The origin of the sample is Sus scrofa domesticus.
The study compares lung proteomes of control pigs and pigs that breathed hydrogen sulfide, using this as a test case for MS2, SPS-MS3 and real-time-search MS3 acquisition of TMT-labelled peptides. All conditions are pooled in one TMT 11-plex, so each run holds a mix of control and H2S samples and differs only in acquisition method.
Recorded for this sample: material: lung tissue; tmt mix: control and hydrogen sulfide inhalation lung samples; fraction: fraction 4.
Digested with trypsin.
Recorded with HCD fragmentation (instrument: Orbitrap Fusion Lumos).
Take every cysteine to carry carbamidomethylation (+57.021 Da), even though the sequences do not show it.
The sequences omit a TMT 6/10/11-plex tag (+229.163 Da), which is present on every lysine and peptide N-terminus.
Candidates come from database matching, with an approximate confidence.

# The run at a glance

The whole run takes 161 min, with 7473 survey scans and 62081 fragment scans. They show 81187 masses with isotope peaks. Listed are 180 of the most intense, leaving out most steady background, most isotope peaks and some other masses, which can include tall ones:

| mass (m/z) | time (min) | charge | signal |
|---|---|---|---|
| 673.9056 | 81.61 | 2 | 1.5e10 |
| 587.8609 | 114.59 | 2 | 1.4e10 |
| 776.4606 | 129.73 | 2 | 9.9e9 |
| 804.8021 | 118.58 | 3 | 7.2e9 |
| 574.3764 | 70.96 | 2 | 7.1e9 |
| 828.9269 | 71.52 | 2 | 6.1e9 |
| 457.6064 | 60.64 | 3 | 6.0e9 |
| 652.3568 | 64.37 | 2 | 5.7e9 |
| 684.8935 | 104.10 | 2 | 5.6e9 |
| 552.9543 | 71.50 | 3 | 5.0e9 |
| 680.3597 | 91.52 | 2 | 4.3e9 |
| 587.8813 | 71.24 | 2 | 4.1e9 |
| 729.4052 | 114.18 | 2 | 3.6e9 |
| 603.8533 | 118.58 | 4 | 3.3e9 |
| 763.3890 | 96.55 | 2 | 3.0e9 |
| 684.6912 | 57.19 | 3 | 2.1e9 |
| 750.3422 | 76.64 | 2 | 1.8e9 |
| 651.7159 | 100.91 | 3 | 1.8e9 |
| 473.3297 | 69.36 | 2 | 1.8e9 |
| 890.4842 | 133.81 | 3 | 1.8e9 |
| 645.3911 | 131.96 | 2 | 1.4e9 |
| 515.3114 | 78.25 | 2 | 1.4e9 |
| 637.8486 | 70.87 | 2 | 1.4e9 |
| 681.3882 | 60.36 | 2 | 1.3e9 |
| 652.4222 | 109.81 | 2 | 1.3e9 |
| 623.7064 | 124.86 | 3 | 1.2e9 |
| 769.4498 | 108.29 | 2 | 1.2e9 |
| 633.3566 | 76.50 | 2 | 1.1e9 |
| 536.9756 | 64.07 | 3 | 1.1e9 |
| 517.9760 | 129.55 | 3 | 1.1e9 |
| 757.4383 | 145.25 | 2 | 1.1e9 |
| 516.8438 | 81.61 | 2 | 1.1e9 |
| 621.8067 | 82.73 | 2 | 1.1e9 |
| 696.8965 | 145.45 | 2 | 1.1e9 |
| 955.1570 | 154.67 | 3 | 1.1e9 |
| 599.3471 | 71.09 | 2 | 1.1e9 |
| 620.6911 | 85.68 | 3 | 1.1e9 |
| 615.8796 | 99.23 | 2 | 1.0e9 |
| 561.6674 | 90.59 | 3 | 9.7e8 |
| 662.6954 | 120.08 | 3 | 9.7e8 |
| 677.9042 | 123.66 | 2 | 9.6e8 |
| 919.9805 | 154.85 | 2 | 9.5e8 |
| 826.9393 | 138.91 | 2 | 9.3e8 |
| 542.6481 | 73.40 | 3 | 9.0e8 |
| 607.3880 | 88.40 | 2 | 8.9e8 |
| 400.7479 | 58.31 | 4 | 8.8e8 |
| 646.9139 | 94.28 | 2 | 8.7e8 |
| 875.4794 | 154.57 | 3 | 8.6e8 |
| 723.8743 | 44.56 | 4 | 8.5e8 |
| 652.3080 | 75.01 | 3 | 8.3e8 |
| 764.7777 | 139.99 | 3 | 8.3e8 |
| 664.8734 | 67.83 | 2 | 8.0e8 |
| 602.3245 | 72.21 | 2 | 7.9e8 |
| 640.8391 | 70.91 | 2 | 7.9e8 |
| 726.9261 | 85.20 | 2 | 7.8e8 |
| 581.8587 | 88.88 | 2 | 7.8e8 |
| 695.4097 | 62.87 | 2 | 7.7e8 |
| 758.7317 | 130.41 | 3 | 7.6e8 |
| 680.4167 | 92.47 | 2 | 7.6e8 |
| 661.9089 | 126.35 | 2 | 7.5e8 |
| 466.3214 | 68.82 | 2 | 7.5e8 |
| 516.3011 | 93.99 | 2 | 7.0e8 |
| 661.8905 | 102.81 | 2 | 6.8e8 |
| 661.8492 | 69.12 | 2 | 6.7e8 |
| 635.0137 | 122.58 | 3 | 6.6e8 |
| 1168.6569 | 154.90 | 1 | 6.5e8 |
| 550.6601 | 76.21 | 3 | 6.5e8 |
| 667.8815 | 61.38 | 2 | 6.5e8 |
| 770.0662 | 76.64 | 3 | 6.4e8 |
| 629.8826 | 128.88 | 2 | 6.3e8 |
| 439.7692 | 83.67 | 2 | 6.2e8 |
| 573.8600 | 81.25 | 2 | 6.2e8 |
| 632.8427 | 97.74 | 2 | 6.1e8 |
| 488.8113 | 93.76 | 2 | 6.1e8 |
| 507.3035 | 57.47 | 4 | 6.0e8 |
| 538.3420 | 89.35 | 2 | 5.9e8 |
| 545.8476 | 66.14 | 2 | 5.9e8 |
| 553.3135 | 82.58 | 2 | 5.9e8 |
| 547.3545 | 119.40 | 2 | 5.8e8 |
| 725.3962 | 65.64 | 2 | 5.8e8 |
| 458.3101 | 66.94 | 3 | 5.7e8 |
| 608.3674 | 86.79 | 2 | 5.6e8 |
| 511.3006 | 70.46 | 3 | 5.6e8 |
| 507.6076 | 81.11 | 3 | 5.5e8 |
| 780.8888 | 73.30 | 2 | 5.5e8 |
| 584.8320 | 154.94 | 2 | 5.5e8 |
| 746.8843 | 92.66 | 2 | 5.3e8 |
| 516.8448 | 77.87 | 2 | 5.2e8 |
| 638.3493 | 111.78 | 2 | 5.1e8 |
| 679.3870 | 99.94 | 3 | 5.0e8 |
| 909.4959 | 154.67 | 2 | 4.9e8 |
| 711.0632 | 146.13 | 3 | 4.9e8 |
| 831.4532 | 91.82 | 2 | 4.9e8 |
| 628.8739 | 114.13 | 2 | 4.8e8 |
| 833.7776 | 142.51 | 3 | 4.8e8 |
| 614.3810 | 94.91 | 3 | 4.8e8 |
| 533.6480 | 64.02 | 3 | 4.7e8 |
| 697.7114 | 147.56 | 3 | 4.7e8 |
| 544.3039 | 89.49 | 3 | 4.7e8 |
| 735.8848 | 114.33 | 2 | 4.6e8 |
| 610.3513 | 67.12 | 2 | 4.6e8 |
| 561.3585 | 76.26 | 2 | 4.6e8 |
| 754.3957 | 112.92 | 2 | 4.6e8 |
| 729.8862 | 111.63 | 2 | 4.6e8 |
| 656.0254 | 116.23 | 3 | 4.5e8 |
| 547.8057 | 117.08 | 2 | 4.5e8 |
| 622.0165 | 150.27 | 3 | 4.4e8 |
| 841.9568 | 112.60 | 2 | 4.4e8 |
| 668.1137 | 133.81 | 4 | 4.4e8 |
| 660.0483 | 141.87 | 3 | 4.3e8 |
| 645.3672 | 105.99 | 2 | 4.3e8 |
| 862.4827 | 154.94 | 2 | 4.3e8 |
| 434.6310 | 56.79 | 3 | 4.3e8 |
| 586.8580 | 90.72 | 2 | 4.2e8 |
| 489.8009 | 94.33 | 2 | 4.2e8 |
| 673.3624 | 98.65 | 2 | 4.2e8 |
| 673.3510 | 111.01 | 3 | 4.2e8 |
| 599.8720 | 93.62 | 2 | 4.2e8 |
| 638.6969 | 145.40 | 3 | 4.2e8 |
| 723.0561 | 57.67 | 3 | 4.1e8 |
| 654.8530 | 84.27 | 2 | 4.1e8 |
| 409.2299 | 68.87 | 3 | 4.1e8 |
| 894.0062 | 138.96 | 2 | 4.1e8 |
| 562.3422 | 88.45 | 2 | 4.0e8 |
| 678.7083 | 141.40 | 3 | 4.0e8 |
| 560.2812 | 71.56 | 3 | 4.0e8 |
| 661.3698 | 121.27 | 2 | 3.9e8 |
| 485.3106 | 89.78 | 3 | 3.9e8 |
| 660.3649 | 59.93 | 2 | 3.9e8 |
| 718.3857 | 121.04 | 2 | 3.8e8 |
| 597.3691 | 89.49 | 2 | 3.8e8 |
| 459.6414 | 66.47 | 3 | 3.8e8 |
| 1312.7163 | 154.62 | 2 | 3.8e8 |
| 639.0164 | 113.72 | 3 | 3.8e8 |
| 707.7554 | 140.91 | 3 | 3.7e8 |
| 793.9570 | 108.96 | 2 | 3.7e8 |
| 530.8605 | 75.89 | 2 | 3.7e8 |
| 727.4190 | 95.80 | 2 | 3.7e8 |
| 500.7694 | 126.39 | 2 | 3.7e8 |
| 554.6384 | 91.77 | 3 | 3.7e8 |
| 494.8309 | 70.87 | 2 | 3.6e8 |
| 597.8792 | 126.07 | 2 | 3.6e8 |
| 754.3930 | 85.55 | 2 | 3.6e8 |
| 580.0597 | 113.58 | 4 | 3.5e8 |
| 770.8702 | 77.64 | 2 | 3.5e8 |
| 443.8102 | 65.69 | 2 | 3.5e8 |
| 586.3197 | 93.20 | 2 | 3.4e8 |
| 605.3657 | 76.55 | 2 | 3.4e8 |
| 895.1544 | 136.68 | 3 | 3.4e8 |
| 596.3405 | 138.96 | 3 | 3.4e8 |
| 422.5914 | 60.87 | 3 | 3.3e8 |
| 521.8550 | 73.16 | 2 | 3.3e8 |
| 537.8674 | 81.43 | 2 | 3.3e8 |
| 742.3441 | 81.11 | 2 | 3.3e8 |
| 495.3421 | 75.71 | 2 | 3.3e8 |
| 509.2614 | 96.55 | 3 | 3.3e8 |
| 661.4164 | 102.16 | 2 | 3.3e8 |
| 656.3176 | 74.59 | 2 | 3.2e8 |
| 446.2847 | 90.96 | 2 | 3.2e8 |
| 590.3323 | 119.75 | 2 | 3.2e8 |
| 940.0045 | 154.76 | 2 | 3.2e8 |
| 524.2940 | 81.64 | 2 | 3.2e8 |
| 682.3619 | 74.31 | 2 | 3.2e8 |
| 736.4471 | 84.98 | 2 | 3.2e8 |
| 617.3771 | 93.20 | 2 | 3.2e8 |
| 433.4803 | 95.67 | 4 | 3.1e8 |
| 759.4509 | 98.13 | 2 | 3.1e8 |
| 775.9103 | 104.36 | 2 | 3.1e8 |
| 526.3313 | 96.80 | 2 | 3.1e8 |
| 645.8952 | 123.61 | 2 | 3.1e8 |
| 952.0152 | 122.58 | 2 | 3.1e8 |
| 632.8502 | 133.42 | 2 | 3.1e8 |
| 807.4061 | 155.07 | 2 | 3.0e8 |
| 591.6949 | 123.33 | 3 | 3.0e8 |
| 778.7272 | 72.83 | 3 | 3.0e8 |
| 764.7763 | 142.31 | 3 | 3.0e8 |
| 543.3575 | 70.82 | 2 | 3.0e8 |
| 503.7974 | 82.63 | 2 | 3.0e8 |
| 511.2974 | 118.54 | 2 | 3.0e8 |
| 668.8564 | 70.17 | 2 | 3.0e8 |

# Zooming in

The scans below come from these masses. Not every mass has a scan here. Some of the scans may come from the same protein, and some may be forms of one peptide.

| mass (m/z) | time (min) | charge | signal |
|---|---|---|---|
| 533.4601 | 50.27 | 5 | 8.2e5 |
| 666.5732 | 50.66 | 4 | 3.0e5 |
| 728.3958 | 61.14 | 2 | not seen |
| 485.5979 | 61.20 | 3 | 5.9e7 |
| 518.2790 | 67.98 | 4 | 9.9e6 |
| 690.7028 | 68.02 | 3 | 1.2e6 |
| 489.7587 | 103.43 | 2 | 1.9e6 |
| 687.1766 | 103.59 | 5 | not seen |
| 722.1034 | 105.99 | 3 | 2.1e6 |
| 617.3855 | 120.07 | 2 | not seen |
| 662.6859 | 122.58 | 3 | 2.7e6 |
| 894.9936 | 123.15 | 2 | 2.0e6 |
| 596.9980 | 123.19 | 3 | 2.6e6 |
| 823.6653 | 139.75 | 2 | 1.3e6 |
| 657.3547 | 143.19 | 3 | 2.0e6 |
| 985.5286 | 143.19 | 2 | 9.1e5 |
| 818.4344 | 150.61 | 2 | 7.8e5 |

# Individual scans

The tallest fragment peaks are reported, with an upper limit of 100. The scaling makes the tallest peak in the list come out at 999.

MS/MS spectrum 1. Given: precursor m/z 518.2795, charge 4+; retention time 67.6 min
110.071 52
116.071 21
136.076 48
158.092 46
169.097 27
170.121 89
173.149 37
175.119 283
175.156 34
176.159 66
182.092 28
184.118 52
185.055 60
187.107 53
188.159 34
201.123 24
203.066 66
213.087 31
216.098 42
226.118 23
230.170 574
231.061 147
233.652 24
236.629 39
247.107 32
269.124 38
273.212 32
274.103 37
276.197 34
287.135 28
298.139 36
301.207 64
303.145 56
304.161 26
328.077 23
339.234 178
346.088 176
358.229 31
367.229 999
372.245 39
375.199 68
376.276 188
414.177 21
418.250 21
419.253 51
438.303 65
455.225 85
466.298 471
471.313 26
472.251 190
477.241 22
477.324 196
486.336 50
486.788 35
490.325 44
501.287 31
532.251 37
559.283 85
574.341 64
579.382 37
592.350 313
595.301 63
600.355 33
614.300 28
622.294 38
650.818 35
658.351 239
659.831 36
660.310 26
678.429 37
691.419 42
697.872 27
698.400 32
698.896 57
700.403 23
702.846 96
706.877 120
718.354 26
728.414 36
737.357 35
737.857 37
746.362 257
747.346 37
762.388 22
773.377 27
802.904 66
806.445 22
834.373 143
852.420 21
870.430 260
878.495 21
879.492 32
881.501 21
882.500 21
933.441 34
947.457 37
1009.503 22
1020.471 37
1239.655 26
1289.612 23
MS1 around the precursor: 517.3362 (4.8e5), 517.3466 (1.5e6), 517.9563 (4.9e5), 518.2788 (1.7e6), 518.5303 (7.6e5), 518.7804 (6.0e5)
Identified fragments:
| m/z | ion |
|---|---|
| 110.071 | imm(H) |
| 136.076 | imm(Y) |
| 158.092 | y1-NH3 |
| 169.097 | int(PA) |
| 175.119 | y1 |
| 184.118 | b1(2+) |
| 187.107 | int(VS) |
| 201.123 | int(LS) |
| 213.087 | int(PD) |
| 216.098 | int(SQ) |
| 230.170 | cleaved tag |
| 233.652 | b2(2+) |
| 236.629 | y4(2+) |
| 287.135 | y2-NH3 |
| 298.139 | int(PAE) |
| 304.161 | y2 |
| 339.234 | a1 |
| 367.229 | b1 |
| 375.199 | y3 |
| 438.303 | a2 |
| 455.225 | y4-NH3 |
| 466.298 | b2 |
| 472.251 | y4 |
| 532.251 | int(YRPD) |
| 559.283 | y5 |
| 579.382 | b3 |
| 595.301 | y10(2+) |
| 650.818 | y11-NH3(2+) |
| 658.351 | y6 |
| 697.872 | b10-H2O(2+) |
| 702.846 | y12(2+) |
| 706.877 | b10(2+) |
| 737.357 | y13-H2O(2+) |
| 737.857 | y13-H2O(2+) isotope |
| 746.362 | y13(2+) |
| 773.377 | y7 |
| 802.904 | y14(2+) |
| 852.420 | y8-H2O |
| 870.430 | y8 |
| 881.501 | b6 |
| 882.500 | b6 isotope |
| 1009.503 | y9-NH3 |
Peptide call: HVLSSQYRPDVSPAER 0.99
Protein: Afadin (AFDN, A0A286ZM64)
Another precursor seems to contribute: AVAEQVLHSQSR, charge 3, m/z 518.62; its peaks: b3 471.313, y4 477.241, b4 600.355, y5 614.300, b5 728.414

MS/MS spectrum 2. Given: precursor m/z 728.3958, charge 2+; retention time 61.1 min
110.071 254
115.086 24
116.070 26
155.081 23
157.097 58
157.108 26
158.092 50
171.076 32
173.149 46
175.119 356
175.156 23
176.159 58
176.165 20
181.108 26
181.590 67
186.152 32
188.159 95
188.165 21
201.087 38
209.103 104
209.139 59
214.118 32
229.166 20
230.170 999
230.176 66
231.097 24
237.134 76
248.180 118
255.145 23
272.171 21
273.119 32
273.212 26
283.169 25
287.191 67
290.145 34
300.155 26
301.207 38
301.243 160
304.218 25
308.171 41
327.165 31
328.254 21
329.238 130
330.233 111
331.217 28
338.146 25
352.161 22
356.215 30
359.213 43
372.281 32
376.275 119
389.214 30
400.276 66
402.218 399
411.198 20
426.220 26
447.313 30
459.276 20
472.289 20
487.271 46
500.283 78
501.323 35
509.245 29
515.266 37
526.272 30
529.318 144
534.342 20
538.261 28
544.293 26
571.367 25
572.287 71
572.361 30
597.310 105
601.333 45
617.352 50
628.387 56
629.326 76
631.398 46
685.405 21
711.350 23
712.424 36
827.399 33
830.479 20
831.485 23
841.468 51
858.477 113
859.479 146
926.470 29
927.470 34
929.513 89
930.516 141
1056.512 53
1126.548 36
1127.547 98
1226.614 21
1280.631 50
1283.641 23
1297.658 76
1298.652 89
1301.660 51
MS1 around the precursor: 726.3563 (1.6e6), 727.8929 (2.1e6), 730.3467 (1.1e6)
Identified fragments:
| m/z | ion |
|---|---|
| 110.071 | imm(H) |
| 157.108 | y1-H2O |
| 158.092 | y1-NH3 |
| 175.119 | y1 |
| 230.170 | cleaved tag |
| 273.119 | y2-NH3 |
| 290.145 | y2 |
| 300.155 | int(AEV) |
| 301.243 | a1 |
| 308.171 | int(AHV) |
| 329.238 | b1 |
| 338.146 | int(EAH) |
| 352.161 | int(HVD) |
| 372.281 | a2 |
| 389.214 | y3 |
| 400.276 | b2 |
| 501.323 | a3 |
| 509.245 | y4-NH3 |
| 526.272 | y4 |
| 529.318 | b3 |
| 597.310 | y5 |
| 628.387 | b4 |
| 827.399 | y7 |
| 830.479 | a6 |
| 831.485 | a6 isotope |
| 858.477 | b6 |
| 859.479 | b6 isotope |
| 926.470 | y8 |
| 927.470 | y8 isotope |
| 929.513 | b7 |
| 930.516 | b7 isotope |
| 1126.548 | y10 |
| 1127.547 | y10 isotope |
Peptide call: VAEVTEAHVDR via the M+1 peak 0.99
Protein: DJ-1/PfpI domain-containing protein (A0A8D0VPR7)

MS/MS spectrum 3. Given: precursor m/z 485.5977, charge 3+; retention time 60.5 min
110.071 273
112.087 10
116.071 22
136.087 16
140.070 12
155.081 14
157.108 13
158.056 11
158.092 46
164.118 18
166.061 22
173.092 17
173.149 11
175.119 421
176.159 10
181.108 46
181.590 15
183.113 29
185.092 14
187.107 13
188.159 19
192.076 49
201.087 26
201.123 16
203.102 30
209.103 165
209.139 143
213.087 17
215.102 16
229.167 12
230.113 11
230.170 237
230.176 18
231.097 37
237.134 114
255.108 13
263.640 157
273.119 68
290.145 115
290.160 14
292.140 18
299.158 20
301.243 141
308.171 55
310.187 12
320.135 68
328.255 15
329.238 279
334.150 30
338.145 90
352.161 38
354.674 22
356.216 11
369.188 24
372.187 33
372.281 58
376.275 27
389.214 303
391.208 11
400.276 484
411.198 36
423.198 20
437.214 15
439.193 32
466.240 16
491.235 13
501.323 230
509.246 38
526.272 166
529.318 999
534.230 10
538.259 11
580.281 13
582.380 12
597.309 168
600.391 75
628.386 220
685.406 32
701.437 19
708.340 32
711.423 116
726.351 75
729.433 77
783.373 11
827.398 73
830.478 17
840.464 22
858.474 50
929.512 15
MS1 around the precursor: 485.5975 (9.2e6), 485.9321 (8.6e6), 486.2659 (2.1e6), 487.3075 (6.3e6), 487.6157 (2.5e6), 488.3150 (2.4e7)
Identified fragments:
| m/z | ion |
|---|---|
| 110.071 | imm(H) |
| 112.087 | imm(R-NH3) |
| 157.108 | y1-H2O |
| 158.092 | y1-NH3 |
| 173.092 | int(AE-CO) |
| 175.119 | y1 |
| 181.108 | int(AH-CO) |
| 183.113 | int(VT-H2O) |
| 187.107 | int(VD-CO) |
| 201.087 | int(AE) |
| 201.123 | int(VT) |
| 203.102 | int(TE-CO) |
| 209.103 | int(AH) |
| 209.139 | int(HV-CO) |
| 213.087 | int(TE-H2O) |
| 215.102 | int(VD) |
| 230.170 | cleaved tag |
| 231.097 | int(TE) |
| 237.134 | int(HV) |
| 263.640 | y4(2+) |
| 273.119 | y2-NH3 |
| 290.145 | y2 |
| 299.158 | y5(2+) |
| 301.243 | a1 |
| 308.171 | int(AHV) |
| 320.135 | int(EAH-H2O) |
| 329.238 | b1 |
| 338.145 | int(EAH) |
| 352.161 | int(HVD) |
| 354.674 | y6-H2O(2+) |
| 372.187 | y3-NH3 |
| 372.281 | a2 |
| 389.214 | y3 |
| 400.276 | b2 |
| 423.198 | int(AHVD) |
| 437.214 | int(EAHV) |
| 439.193 | int(TEAH) |
| 501.323 | a3 |
| 509.246 | y4-NH3 |
| 526.272 | y4 |
| 529.318 | b3 |
| 580.281 | y5-NH3 |
| 597.309 | y5 |
| 600.391 | a4 |
| 628.386 | b4 |
| 701.437 | a5 |
| 708.340 | y6-H2O |
| 711.423 | b5-H2O |
| 726.351 | y6 |
| 729.433 | b5 |
| 827.398 | y7 |
| 830.478 | a6 |
| 840.464 | b6-H2O |
| 858.474 | b6 |
| 929.512 | b7 |
Peptide call: VAEVTEAHVDR 0.99
Protein: DJ-1/PfpI domain-containing protein (A0A8D0VPR7)

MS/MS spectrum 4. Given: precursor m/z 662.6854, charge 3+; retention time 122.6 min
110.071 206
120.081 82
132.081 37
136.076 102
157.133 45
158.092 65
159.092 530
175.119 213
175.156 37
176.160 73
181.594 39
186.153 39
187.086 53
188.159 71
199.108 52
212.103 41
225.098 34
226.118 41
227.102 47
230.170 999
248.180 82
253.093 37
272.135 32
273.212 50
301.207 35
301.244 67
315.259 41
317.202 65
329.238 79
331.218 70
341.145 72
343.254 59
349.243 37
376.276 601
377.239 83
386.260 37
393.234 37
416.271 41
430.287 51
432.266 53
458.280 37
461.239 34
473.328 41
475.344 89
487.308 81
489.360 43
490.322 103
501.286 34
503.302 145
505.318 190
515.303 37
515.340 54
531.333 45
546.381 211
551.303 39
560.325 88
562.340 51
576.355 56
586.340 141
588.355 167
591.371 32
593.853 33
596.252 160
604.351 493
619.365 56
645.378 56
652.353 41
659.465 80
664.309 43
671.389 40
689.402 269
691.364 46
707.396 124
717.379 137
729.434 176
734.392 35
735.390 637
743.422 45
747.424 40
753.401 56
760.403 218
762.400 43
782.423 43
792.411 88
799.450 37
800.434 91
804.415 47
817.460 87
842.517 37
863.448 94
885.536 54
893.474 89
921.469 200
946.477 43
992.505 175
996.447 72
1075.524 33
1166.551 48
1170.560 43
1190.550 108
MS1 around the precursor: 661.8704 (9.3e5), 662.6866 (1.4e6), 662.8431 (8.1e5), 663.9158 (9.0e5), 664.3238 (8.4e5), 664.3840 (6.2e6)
Identified fragments:
| m/z | ion |
|---|---|
| 159.092 | imm(W) |
| 230.170 | cleaved tag |
| 331.218 | b1 |
| 376.276 | y1 |
| 432.266 | b2 |
| 487.308 | y2-H2O |
| 503.302 | b3 |
| 505.318 | y2 |
| 576.355 | a4 |
| 586.340 | b4-H2O |
| 588.355 | y3-CH4SO |
| 604.351 | b4 |
| 652.353 | y3 |
| 689.402 | y4-CH4SO |
| 707.396 | a5 |
| 717.379 | b5-H2O |
| 735.390 | b5 |
| 753.401 | y4 |
| 817.460 | y5-CH4SO |
| 863.448 | y5-H2O |
| 893.474 | a6 |
| 921.469 | b6 |
| 992.505 | b7 |
Peptide call: TTATMWALQTM[Oxidation]EK 0.99
Protein: Transmembrane protein 205 (TMEM205, A0A8D1BLL6)

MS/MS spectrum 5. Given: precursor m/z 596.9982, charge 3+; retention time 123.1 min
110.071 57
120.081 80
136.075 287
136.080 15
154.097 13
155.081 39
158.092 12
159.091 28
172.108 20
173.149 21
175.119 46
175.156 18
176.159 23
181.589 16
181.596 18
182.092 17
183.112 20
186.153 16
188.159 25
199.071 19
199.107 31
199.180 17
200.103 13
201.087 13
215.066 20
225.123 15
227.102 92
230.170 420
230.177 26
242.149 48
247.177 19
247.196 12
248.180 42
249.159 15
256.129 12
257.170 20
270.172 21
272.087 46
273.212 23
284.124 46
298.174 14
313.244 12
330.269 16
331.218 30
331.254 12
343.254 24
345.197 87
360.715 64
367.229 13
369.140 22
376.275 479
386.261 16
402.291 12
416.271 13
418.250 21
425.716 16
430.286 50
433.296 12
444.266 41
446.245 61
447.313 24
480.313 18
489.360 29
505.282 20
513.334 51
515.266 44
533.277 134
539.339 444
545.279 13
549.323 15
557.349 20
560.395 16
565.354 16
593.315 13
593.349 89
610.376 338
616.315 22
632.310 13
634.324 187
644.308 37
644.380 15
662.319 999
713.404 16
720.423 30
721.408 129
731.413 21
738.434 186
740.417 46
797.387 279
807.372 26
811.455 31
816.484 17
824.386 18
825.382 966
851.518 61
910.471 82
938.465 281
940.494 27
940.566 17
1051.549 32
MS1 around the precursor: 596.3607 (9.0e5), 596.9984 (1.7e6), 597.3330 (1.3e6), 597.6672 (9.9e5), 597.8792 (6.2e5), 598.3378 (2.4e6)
Identified fragments:
| m/z | ion |
|---|---|
| 136.075 | imm(Y) |
| 172.108 | int(QA-CO) |
| 200.103 | int(QA) |
| 230.170 | cleaved tag |
| 242.149 | int(IQ) |
| 270.172 | y2(2+) |
| 345.197 | b1 |
| 376.275 | y1 |
| 418.250 | a2 |
| 446.245 | b2 |
| 505.282 | a3 |
| 515.266 | b3-H2O |
| 533.277 | b3 |
| 539.339 | y2 |
| 593.349 | y3-NH3 |
| 610.376 | y3 |
| 634.324 | a4 |
| 644.308 | b4-H2O |
| 662.319 | b4 |
| 720.423 | y4-H2O |
| 721.408 | y4-NH3 |
| 738.434 | y4 |
| 797.387 | a5 |
| 807.372 | b5-H2O |
| 825.382 | b5 |
| 851.518 | y5 |
| 910.471 | a6 |
| 938.465 | b6 |
| 1051.549 | b7 |
Peptide call: DTSEYIIQAYK 0.99
Protein: N-alpha-acetyltransferase 25, NatB auxiliary subunit (NAA25, A0A286ZT74)

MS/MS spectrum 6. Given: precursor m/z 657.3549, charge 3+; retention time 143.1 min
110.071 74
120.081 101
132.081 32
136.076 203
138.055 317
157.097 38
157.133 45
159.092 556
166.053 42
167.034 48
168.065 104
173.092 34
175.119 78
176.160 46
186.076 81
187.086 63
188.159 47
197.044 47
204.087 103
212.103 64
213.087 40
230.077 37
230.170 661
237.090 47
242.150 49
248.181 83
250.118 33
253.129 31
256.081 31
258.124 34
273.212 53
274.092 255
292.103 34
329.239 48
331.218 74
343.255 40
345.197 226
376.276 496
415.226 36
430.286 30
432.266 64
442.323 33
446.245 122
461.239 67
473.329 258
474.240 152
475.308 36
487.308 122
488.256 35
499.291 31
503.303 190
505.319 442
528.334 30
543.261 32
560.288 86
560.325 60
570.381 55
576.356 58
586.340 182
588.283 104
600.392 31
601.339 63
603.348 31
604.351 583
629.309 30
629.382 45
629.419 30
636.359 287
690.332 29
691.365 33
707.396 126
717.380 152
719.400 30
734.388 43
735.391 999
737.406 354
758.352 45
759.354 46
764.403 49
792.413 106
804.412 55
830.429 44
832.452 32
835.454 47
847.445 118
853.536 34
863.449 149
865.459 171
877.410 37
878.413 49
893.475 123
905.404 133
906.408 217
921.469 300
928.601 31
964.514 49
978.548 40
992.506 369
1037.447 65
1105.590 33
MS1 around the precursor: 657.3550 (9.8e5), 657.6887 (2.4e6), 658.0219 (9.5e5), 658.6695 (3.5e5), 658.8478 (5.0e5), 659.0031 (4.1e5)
Against scan 4, this peptide measures about 15.99 Da lighter. Recurring here: scan 4's b2, b3, b4, b5, b6, b7, y1 and y2. Moved by the same mass: scan 4's y3 to 636.359, y4 to 737.406.
Identified fragments:
| m/z | ion |
|---|---|
| 159.092 | imm(W) |
| 173.092 | int(TA) |
| 230.170 | cleaved tag |
| 242.150 | int(LQ) |
| 258.124 | int(WA) |
| 331.218 | b1 |
| 376.276 | y1 |
| 432.266 | b2 |
| 474.240 | int(LQTM) |
| 475.308 | a3 |
| 487.308 | y2-H2O |
| 503.303 | b3 |
| 505.319 | y2 |
| 576.356 | a4 |
| 586.340 | b4-H2O |
| 604.351 | b4 |
| 636.359 | y3 |
| 707.396 | a5 |
| 717.380 | b5-H2O |
| 719.400 | y4-H2O |
| 734.388 | y10(2+) |
| 735.391 | b5 |
| 737.406 | y4 |
| 865.459 | y5 |
| 893.475 | a6 |
| 921.469 | b6 |
| 964.514 | a7 |
| 978.548 | y6 |
| 992.506 | b7 |
| 1105.590 | b8 |
Peptide call: TTATMWALQTMEK 0.99
Protein: Transmembrane protein 205 (TMEM205, A0A8D1BLL6)

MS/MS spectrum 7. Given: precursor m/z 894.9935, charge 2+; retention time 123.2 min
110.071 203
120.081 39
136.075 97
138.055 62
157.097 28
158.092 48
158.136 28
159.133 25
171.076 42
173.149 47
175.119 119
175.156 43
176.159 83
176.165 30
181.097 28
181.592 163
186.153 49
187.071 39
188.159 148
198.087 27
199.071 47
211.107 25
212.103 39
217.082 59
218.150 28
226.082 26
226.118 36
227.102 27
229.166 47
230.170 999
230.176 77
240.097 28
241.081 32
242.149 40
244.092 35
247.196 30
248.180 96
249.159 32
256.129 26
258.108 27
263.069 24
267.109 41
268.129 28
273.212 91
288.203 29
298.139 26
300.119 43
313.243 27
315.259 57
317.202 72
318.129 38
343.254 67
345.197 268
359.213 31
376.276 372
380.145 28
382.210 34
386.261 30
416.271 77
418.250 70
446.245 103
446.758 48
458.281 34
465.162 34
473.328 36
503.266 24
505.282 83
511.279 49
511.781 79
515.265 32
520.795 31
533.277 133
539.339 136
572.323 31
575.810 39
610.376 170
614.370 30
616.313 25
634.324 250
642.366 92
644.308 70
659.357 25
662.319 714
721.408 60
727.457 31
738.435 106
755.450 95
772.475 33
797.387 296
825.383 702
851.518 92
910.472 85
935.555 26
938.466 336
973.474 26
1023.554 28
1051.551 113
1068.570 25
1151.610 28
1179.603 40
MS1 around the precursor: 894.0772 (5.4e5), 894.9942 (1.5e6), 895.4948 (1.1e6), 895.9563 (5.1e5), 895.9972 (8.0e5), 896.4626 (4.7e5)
The same neutral mass as scan 5, at another charge and at about the same time. The peaks in common include that scan's b5, b6, b7, y1, y2, y3, y4 and y5.
Identified fragments:
| m/z | ion |
|---|---|
| 136.075 | imm(Y) |
| 199.071 | int(SE-H2O) |
| 217.082 | int(SE) |
| 230.170 | cleaved tag |
| 242.149 | int(IQ) |
| 300.119 | int(TSE-H2O) |
| 317.202 | a1 |
| 318.129 | int(TSE) |
| 345.197 | b1 |
| 376.276 | y1 |
| 380.145 | int(SEY) |
| 418.250 | a2 |
| 446.245 | b2 |
| 505.282 | a3 |
| 515.265 | b3-H2O |
| 533.277 | b3 |
| 539.339 | y2 |
| 610.376 | y3 |
| 634.324 | a4 |
| 644.308 | b4-H2O |
| 662.319 | b4 |
| 721.408 | y4-NH3 |
| 738.435 | y4 |
| 797.387 | a5 |
| 825.383 | b5 |
| 851.518 | y5 |
| 910.472 | a6 |
| 938.466 | b6 |
| 1023.554 | a7 |
| 1051.551 | b7 |
| 1151.610 | a8 |
| 1179.603 | b8 |
Peptide call: DTSEYIIQAYK 0.99
Protein: N-alpha-acetyltransferase 25, NatB auxiliary subunit (NAA25, A0A286ZT74)

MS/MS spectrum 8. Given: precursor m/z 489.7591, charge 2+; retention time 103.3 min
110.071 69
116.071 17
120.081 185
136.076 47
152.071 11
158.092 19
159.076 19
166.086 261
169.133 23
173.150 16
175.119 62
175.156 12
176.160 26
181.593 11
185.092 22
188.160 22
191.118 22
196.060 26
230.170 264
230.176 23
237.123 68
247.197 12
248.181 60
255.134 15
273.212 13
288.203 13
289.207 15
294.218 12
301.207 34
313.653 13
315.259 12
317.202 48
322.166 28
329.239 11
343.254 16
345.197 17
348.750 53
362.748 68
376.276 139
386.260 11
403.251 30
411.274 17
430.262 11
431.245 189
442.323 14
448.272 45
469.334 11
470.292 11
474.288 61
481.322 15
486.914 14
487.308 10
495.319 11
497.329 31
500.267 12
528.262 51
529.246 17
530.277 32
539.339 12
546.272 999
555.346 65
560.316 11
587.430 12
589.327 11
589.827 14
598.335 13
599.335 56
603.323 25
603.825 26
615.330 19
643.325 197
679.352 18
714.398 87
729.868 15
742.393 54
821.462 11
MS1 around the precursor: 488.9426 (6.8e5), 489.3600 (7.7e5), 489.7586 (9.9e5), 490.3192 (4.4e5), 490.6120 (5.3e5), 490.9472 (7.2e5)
Identified fragments:
| m/z | ion |
|---|---|
| 120.081 | imm(F) |
| 166.086 | y1 |
| 230.170 | cleaved tag |
| 237.123 | y2 |
| 289.207 | a1 |
| 317.202 | b1 |
| 403.251 | a2 |
| 431.245 | b2 |
| 528.262 | b3-H2O |
| 529.246 | b3-NH3 |
| 546.272 | b3 |
| 615.330 | a4 |
| 643.325 | b4 |
| 714.398 | a5 |
| 742.393 | b5 |
Peptide call: SNDPVAF 0.98
Protein: Nuclear cap-binding protein subunit 1 (NCBP1, A0A4X1UCA5)

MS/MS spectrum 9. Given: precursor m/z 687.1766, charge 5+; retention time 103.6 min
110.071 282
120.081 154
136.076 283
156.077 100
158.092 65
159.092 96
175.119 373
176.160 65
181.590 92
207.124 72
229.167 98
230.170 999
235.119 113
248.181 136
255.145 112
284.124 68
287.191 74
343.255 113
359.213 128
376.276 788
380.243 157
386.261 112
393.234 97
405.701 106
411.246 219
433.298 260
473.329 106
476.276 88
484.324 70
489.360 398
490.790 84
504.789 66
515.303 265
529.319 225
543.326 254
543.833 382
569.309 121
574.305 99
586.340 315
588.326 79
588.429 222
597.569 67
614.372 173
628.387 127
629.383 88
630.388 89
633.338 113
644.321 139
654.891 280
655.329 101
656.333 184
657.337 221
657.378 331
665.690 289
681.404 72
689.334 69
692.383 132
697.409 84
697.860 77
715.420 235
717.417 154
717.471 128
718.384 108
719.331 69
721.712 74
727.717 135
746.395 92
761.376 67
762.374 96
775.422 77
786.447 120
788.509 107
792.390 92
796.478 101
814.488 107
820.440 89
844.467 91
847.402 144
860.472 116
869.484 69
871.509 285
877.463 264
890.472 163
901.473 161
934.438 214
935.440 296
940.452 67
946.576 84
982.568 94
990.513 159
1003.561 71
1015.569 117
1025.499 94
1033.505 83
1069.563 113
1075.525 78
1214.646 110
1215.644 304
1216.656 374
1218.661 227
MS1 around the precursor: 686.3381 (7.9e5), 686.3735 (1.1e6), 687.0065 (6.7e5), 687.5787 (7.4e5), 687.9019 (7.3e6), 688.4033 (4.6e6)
Identified fragments:
| m/z | ion |
|---|---|
| 110.071 | imm(H) |
| 159.092 | imm(W) |
| 230.170 | cleaved tag |
| 287.191 | b1 |
| 376.276 | y1 |
| 386.261 | b2 |
| 489.360 | y2 |
| 504.789 | b8(2+) |
| 515.303 | b3 |
| 569.309 | b9(2+) |
| 588.429 | y3 |
| 614.372 | b4 |
| 633.338 | b10(2+) |
| 665.690 | b15(3+) |
| 697.409 | b5-H2O |
| 697.860 | b11(2+) |
| 715.420 | b5 |
| 717.471 | y4 |
| 727.717 | b16(3+) |
| 788.509 | y5 |
| 796.478 | b6-H2O |
| 814.488 | b6 |
| 871.509 | b7 |
| 946.576 | y7 |
Peptide call: GVEVTVGHEQEEGGKWPHAGTAEVIK 0.99
Protein: DJ-1/PfpI domain-containing protein (A0A8D0VPR7)

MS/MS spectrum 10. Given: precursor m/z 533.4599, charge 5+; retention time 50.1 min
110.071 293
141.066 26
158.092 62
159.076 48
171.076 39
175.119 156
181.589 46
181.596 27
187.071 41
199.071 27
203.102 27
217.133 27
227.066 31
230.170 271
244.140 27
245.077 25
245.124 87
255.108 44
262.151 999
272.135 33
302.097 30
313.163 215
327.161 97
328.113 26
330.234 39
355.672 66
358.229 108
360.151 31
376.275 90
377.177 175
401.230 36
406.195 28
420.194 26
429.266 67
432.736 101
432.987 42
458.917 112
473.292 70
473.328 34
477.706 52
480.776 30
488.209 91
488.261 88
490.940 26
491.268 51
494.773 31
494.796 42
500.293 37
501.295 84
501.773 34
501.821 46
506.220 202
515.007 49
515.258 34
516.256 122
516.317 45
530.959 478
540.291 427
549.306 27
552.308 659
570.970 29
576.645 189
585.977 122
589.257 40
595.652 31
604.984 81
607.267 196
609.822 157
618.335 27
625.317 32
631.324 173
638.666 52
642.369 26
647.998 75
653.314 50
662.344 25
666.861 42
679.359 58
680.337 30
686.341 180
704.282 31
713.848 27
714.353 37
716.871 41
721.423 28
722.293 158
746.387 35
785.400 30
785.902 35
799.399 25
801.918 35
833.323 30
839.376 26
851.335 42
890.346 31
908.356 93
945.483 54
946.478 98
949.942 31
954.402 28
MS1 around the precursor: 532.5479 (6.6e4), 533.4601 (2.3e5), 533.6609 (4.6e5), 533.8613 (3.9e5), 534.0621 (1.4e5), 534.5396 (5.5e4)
Identified fragments:
| m/z | ion |
|---|---|
| 110.071 | imm(H) |
| 141.066 | int(AS-H2O) |
| 158.092 | y1-NH3 |
| 159.076 | int(AS) |
| 175.119 | y1 |
| 187.071 | int(GE) |
| 227.066 | int(ED-H2O) |
| 230.170 | cleaved tag |
| 244.140 | y2-H2O |
| 245.077 | int(ED) |
| 245.124 | y2-NH3 |
| 262.151 | y2 |
| 272.135 | int(DR) |
| 302.097 | int(GED) |
| 330.234 | a1 |
| 358.229 | b1 |
| 360.151 | y3-NH3 |
| 377.177 | y3 |
| 401.230 | int(RPF) |
| 429.266 | b2 |
| 458.917 | b8(3+) |
| 473.292 | int(DK) |
| 488.209 | y4-H2O |
| 491.268 | b9(3+) |
| 494.796 | b5(2+) |
| 506.220 | y4 |
| 516.256 | int(DRPF) |
| 540.291 | b10(3+) |
| 552.308 | b6(2+) |
| 585.977 | b11(3+) |
| 589.257 | y5-H2O |
| 604.984 | b12(3+) |
| 607.267 | y5 |
| 609.822 | b7(2+) |
| 631.324 | b4 |
| 647.998 | b13(3+) |
| 679.359 | b8-NH3(2+) |
| 686.341 | b14(3+) |
| 704.282 | y6-H2O |
| 722.293 | y6 |
| 833.323 | y7-H2O |
| 851.335 | y7 |
| 890.346 | y8-H2O |
| 908.356 | y8 |
Peptide call: QASDKDDRPFHGEDTEN[Deamidated]SR 0.99
Protein: Afadin (AFDN, A0A286ZM64)

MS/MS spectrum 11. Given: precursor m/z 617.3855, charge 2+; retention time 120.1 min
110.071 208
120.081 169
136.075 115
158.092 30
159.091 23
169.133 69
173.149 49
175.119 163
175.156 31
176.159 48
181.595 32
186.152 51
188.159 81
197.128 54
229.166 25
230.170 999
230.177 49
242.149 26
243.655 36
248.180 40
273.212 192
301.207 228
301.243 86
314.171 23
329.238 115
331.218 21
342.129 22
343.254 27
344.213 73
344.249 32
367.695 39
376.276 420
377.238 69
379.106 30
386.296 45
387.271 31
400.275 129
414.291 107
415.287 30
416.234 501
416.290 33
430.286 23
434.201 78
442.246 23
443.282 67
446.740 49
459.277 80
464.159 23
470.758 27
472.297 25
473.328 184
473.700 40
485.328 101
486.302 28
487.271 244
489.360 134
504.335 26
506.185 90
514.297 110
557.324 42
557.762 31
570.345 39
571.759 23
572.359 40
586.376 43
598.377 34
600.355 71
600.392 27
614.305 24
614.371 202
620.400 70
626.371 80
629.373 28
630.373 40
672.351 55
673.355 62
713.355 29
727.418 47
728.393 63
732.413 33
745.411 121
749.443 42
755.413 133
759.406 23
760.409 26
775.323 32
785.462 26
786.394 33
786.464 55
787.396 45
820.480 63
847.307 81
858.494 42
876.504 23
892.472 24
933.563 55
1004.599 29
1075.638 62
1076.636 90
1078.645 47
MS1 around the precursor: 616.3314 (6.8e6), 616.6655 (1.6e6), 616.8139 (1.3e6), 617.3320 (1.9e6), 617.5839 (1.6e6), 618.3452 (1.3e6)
Identified fragments:
| m/z | ion |
|---|---|
| 230.170 | cleaved tag |
| 273.212 | a1 |
| 301.207 | b1 |
| 314.171 | int(LAE) |
| 376.276 | y1 |
| 386.296 | a2 |
| 414.291 | b2 |
| 485.328 | b3 |
| 489.360 | y2 |
| 586.376 | a4 |
| 614.371 | b4 |
| 620.400 | y3 |
| 732.413 | y4-NH3 |
| 745.411 | b5 |
| 749.443 | y4 |
| 820.480 | y5 |
| 858.494 | b6 |
| 933.563 | y6 |
Peptide call: ALAEMLK 0.99
Protein: Nuclear cap-binding protein subunit 1 (NCBP1, A0A4X1UCA5)

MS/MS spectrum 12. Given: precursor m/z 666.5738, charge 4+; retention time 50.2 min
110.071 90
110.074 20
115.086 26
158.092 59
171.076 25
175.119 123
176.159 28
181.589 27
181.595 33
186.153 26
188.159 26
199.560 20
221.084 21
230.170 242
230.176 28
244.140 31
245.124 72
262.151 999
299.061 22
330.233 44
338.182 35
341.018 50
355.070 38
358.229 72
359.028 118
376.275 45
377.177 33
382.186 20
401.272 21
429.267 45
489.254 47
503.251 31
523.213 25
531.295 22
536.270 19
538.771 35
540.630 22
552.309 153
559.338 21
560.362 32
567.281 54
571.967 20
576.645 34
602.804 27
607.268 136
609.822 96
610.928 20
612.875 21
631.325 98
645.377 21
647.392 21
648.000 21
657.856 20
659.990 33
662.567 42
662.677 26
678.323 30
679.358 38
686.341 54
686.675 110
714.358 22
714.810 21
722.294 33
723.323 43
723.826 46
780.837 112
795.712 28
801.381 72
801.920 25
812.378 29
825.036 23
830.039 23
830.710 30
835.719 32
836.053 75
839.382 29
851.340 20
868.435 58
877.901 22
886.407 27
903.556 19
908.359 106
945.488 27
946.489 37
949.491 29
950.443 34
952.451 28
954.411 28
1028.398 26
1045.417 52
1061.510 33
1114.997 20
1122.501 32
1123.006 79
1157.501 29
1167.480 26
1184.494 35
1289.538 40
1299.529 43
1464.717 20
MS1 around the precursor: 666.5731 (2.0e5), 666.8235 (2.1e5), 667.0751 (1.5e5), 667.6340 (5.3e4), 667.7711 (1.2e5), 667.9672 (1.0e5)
Same neutral mass as scan 10, at another charge and at about the same time. Shared peaks include scan 10's b14(3+), y1, y2, y3, y5, y6, y7 and y8.
Identified fragments:
| m/z | ion |
|---|---|
| 110.071 | imm(H) |
| 158.092 | y1-NH3 |
| 175.119 | y1 |
| 230.170 | cleaved tag |
| 244.140 | y2-H2O |
| 245.124 | y2-NH3 |
| 262.151 | y2 |
| 330.233 | a1 |
| 358.229 | b1 |
| 377.177 | y3 |
| 382.186 | int(PFH) |
| 401.272 | a2 |
| 429.267 | b2 |
| 523.213 | y9(2+) |
| 552.309 | b6(2+) |
| 607.268 | y5 |
| 609.822 | b7(2+) |
| 631.325 | b4 |
| 648.000 | b13(3+) |
| 678.323 | y15(3+) |
| 679.358 | b8-NH3(2+) |
| 686.341 | b14(3+) |
| 686.675 | b14(3+) isotope |
| 714.810 | y12-NH3(2+) |
| 722.294 | y6 |
| 723.323 | y12(2+) |
| 723.826 | y12(2+) isotope |
| 780.837 | y13(2+) |
| 801.381 | b17(3+) |
| 851.340 | y7 |
| 908.359 | y8 |
| 1028.398 | y9-NH3 |
| 1045.417 | y9 |
| 1289.538 | y11 |
Peptide call: QASDKDDRPFHGEDTEN[Deamidated]SR 0.99
Protein: Afadin (AFDN, A0A286ZM64)

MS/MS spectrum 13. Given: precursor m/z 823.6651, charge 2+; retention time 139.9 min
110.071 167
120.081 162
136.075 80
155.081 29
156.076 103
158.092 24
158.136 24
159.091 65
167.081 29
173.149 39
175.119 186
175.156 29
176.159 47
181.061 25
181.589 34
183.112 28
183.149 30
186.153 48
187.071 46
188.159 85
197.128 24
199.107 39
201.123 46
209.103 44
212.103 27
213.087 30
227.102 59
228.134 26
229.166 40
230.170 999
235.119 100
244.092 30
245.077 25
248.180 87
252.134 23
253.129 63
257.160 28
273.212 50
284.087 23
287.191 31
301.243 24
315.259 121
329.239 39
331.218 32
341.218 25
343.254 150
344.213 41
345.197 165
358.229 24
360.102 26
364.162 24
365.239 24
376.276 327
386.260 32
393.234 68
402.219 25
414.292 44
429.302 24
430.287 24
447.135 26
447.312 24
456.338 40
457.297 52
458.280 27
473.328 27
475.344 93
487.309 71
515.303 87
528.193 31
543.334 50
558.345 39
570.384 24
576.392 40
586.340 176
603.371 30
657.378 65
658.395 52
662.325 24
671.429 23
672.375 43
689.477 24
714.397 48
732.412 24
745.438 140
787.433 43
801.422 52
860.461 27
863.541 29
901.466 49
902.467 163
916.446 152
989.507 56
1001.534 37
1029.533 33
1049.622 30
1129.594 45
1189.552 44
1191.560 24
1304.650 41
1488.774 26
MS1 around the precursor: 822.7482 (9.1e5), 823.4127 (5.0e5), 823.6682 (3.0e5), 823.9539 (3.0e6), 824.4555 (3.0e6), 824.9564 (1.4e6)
Identified fragments: none
Peptide call: no peptide assigned
Some peaks fit a peptide that may have been co-isolated: LLSDEDVQLMVR, charge 2, m/z 823.95; its peaks: y1 175.119, b2 456.338, b4 658.395, y6 745.438, y7 860.461, b6 902.467, y8 989.507, b7 1001.534, b8 1129.594, y10 1191.560, y11 1304.650

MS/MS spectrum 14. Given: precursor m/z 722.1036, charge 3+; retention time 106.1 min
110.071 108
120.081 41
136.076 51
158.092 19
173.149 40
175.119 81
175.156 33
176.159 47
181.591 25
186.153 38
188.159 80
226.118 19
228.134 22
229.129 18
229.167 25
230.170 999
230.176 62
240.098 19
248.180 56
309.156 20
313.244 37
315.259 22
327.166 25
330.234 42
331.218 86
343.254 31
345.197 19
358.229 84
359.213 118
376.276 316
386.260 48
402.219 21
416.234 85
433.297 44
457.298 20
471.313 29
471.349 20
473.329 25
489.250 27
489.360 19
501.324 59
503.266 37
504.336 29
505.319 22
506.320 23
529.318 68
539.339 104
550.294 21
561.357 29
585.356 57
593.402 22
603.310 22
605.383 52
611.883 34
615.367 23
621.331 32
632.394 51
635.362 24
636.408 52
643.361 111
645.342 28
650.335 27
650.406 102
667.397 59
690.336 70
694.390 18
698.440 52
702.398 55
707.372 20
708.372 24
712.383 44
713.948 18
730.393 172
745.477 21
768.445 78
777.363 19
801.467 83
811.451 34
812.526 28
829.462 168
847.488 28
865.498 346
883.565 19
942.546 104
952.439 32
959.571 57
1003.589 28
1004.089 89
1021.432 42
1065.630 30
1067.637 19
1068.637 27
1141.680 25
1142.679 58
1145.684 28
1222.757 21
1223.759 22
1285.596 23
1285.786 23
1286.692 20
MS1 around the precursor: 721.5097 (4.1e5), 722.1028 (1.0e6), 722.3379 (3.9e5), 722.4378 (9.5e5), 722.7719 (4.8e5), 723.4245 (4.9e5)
Identified fragments:
| m/z | ion |
|---|---|
| 136.076 | imm(Y) |
| 230.170 | cleaved tag |
| 309.156 | int(PTQ-H2O) |
| 327.166 | int(PTQ) |
| 331.218 | a1 |
| 359.213 | b1 |
| 376.276 | y1 |
| 416.234 | b2 |
| 501.324 | a3 |
| 529.318 | b3 |
| 539.339 | y2 |
| 611.883 | y6(2+) |
| 615.367 | a4 |
| 643.361 | b4 |
| 650.406 | b8(2+) |
| 667.397 | y3 |
| 702.398 | a5 |
| 712.383 | b5-H2O |
| 730.393 | b5 |
| 768.445 | y4 |
| 801.467 | a6 |
| 811.451 | b6-H2O |
| 829.462 | b6 |
| 847.488 | y5-H2O |
| 865.498 | y5 |
| 942.546 | b7 |
| 1222.757 | y6 |
| 1223.759 | y6 isotope |
Peptide call: EGLNSVIKPTQYK 0.99
Protein: Nuclear cap-binding protein subunit 1 (NCBP1, A0A4X1UCA5)

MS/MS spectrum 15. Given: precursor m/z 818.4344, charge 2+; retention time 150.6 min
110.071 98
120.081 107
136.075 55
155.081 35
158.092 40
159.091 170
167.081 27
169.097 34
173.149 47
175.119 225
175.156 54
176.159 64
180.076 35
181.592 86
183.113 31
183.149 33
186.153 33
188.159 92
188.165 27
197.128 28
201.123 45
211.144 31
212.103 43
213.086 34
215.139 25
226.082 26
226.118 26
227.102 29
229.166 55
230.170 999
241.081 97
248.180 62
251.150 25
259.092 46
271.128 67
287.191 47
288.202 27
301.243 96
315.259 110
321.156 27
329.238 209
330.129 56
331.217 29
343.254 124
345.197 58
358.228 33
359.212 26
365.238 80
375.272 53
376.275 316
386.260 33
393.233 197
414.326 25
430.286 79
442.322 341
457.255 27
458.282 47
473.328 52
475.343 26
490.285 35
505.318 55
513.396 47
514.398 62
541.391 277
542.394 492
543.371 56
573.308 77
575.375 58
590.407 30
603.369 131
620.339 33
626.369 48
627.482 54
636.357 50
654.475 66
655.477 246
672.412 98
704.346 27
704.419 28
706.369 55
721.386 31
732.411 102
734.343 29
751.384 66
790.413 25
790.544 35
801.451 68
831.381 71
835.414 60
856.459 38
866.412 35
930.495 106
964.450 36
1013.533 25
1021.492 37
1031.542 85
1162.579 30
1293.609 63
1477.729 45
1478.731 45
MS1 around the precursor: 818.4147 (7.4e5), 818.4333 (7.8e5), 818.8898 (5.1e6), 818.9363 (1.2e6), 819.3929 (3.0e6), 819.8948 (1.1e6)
Identified fragments:
| m/z | ion |
|---|---|
| 158.092 | y1-NH3 |
| 159.091 | imm(W) |
| 175.119 | y1 |
| 230.170 | cleaved tag |
| 288.202 | y2 |
| 315.259 | a1 |
| 343.254 | b1 |
| 430.286 | b2 |
| 457.255 | y3-NH3 |
| 543.371 | b3 |
| 672.412 | b4 |
| 706.369 | y5 |
| 801.451 | b5 |
| 835.414 | y6 |
| 930.495 | b6 |
| 964.450 | y7 |
| 1013.533 | b7-H2O |
| 1031.542 | b7 |
| 1162.579 | b8 |
| 1293.609 | y10 |
Peptide call: LSLEEETMWLR 0.99
Protein: N-alpha-acetyltransferase 25, NatB auxiliary subunit (NAA25, A0A286ZT74)

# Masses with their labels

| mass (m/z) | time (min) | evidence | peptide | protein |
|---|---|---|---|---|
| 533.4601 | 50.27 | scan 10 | QASDKDDRPFHGEDTEN[Deamidated]SR | AFDN |
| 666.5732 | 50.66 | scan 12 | QASDKDDRPFHGEDTEN[Deamidated]SR | AFDN |
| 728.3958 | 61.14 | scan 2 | VAEVTEAHVDR via the M+1 peak | DJ-1/PfpI domain-containing protein (A0A8D0VPR7) |
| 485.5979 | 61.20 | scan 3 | VAEVTEAHVDR | DJ-1/PfpI domain-containing protein (A0A8D0VPR7) |
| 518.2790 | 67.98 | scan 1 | HVLSSQYRPDVSPAER | AFDN |
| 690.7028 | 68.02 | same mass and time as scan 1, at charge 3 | HVLSSQYRPDVSPAER | AFDN |
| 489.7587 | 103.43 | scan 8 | SNDPVAF | NCBP1 |
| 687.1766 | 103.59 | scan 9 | GVEVTVGHEQEEGGKWPHAGTAEVIK | DJ-1/PfpI domain-containing protein (A0A8D0VPR7) |
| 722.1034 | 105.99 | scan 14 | EGLNSVIKPTQYK | NCBP1 |
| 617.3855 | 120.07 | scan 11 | ALAEMLK | NCBP1 |
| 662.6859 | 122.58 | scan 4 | TTATMWALQTM[Oxidation]EK | TMEM205 |
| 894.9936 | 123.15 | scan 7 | DTSEYIIQAYK | NAA25 |
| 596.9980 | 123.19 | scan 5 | DTSEYIIQAYK | NAA25 |
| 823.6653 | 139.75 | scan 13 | not assigned | - |
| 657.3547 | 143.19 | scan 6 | TTATMWALQTMEK | TMEM205 |
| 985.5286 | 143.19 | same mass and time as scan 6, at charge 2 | TTATMWALQTMEK | TMEM205 |
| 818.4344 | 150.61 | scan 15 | LSLEEETMWLR | NAA25 |

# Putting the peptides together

- Scans 1, 10 and 12: 2 peptides of Afadin (AFDN, A0A286ZM64). These scans cover residues 180-198 and 645-660 of its 1815 residues.
- Scans 2, 3 and 9: 2 peptides of DJ-1/PfpI domain-containing protein (A0A8D0VPR7). These scans cover residues 483-508 and 516-526 of its 562 residues.
- Scans 5, 7 and 15: 2 peptides of N-alpha-acetyltransferase 25, NatB auxiliary subunit (NAA25, A0A286ZT74). These scans cover residues 576-586 and 678-688 of its 972 residues.
- Scans 8, 11 and 14: 3 peptides of Nuclear cap-binding protein subunit 1 (NCBP1, A0A4X1UCA5). These scans cover residues 159-171 and 236-249 of its 1117 residues.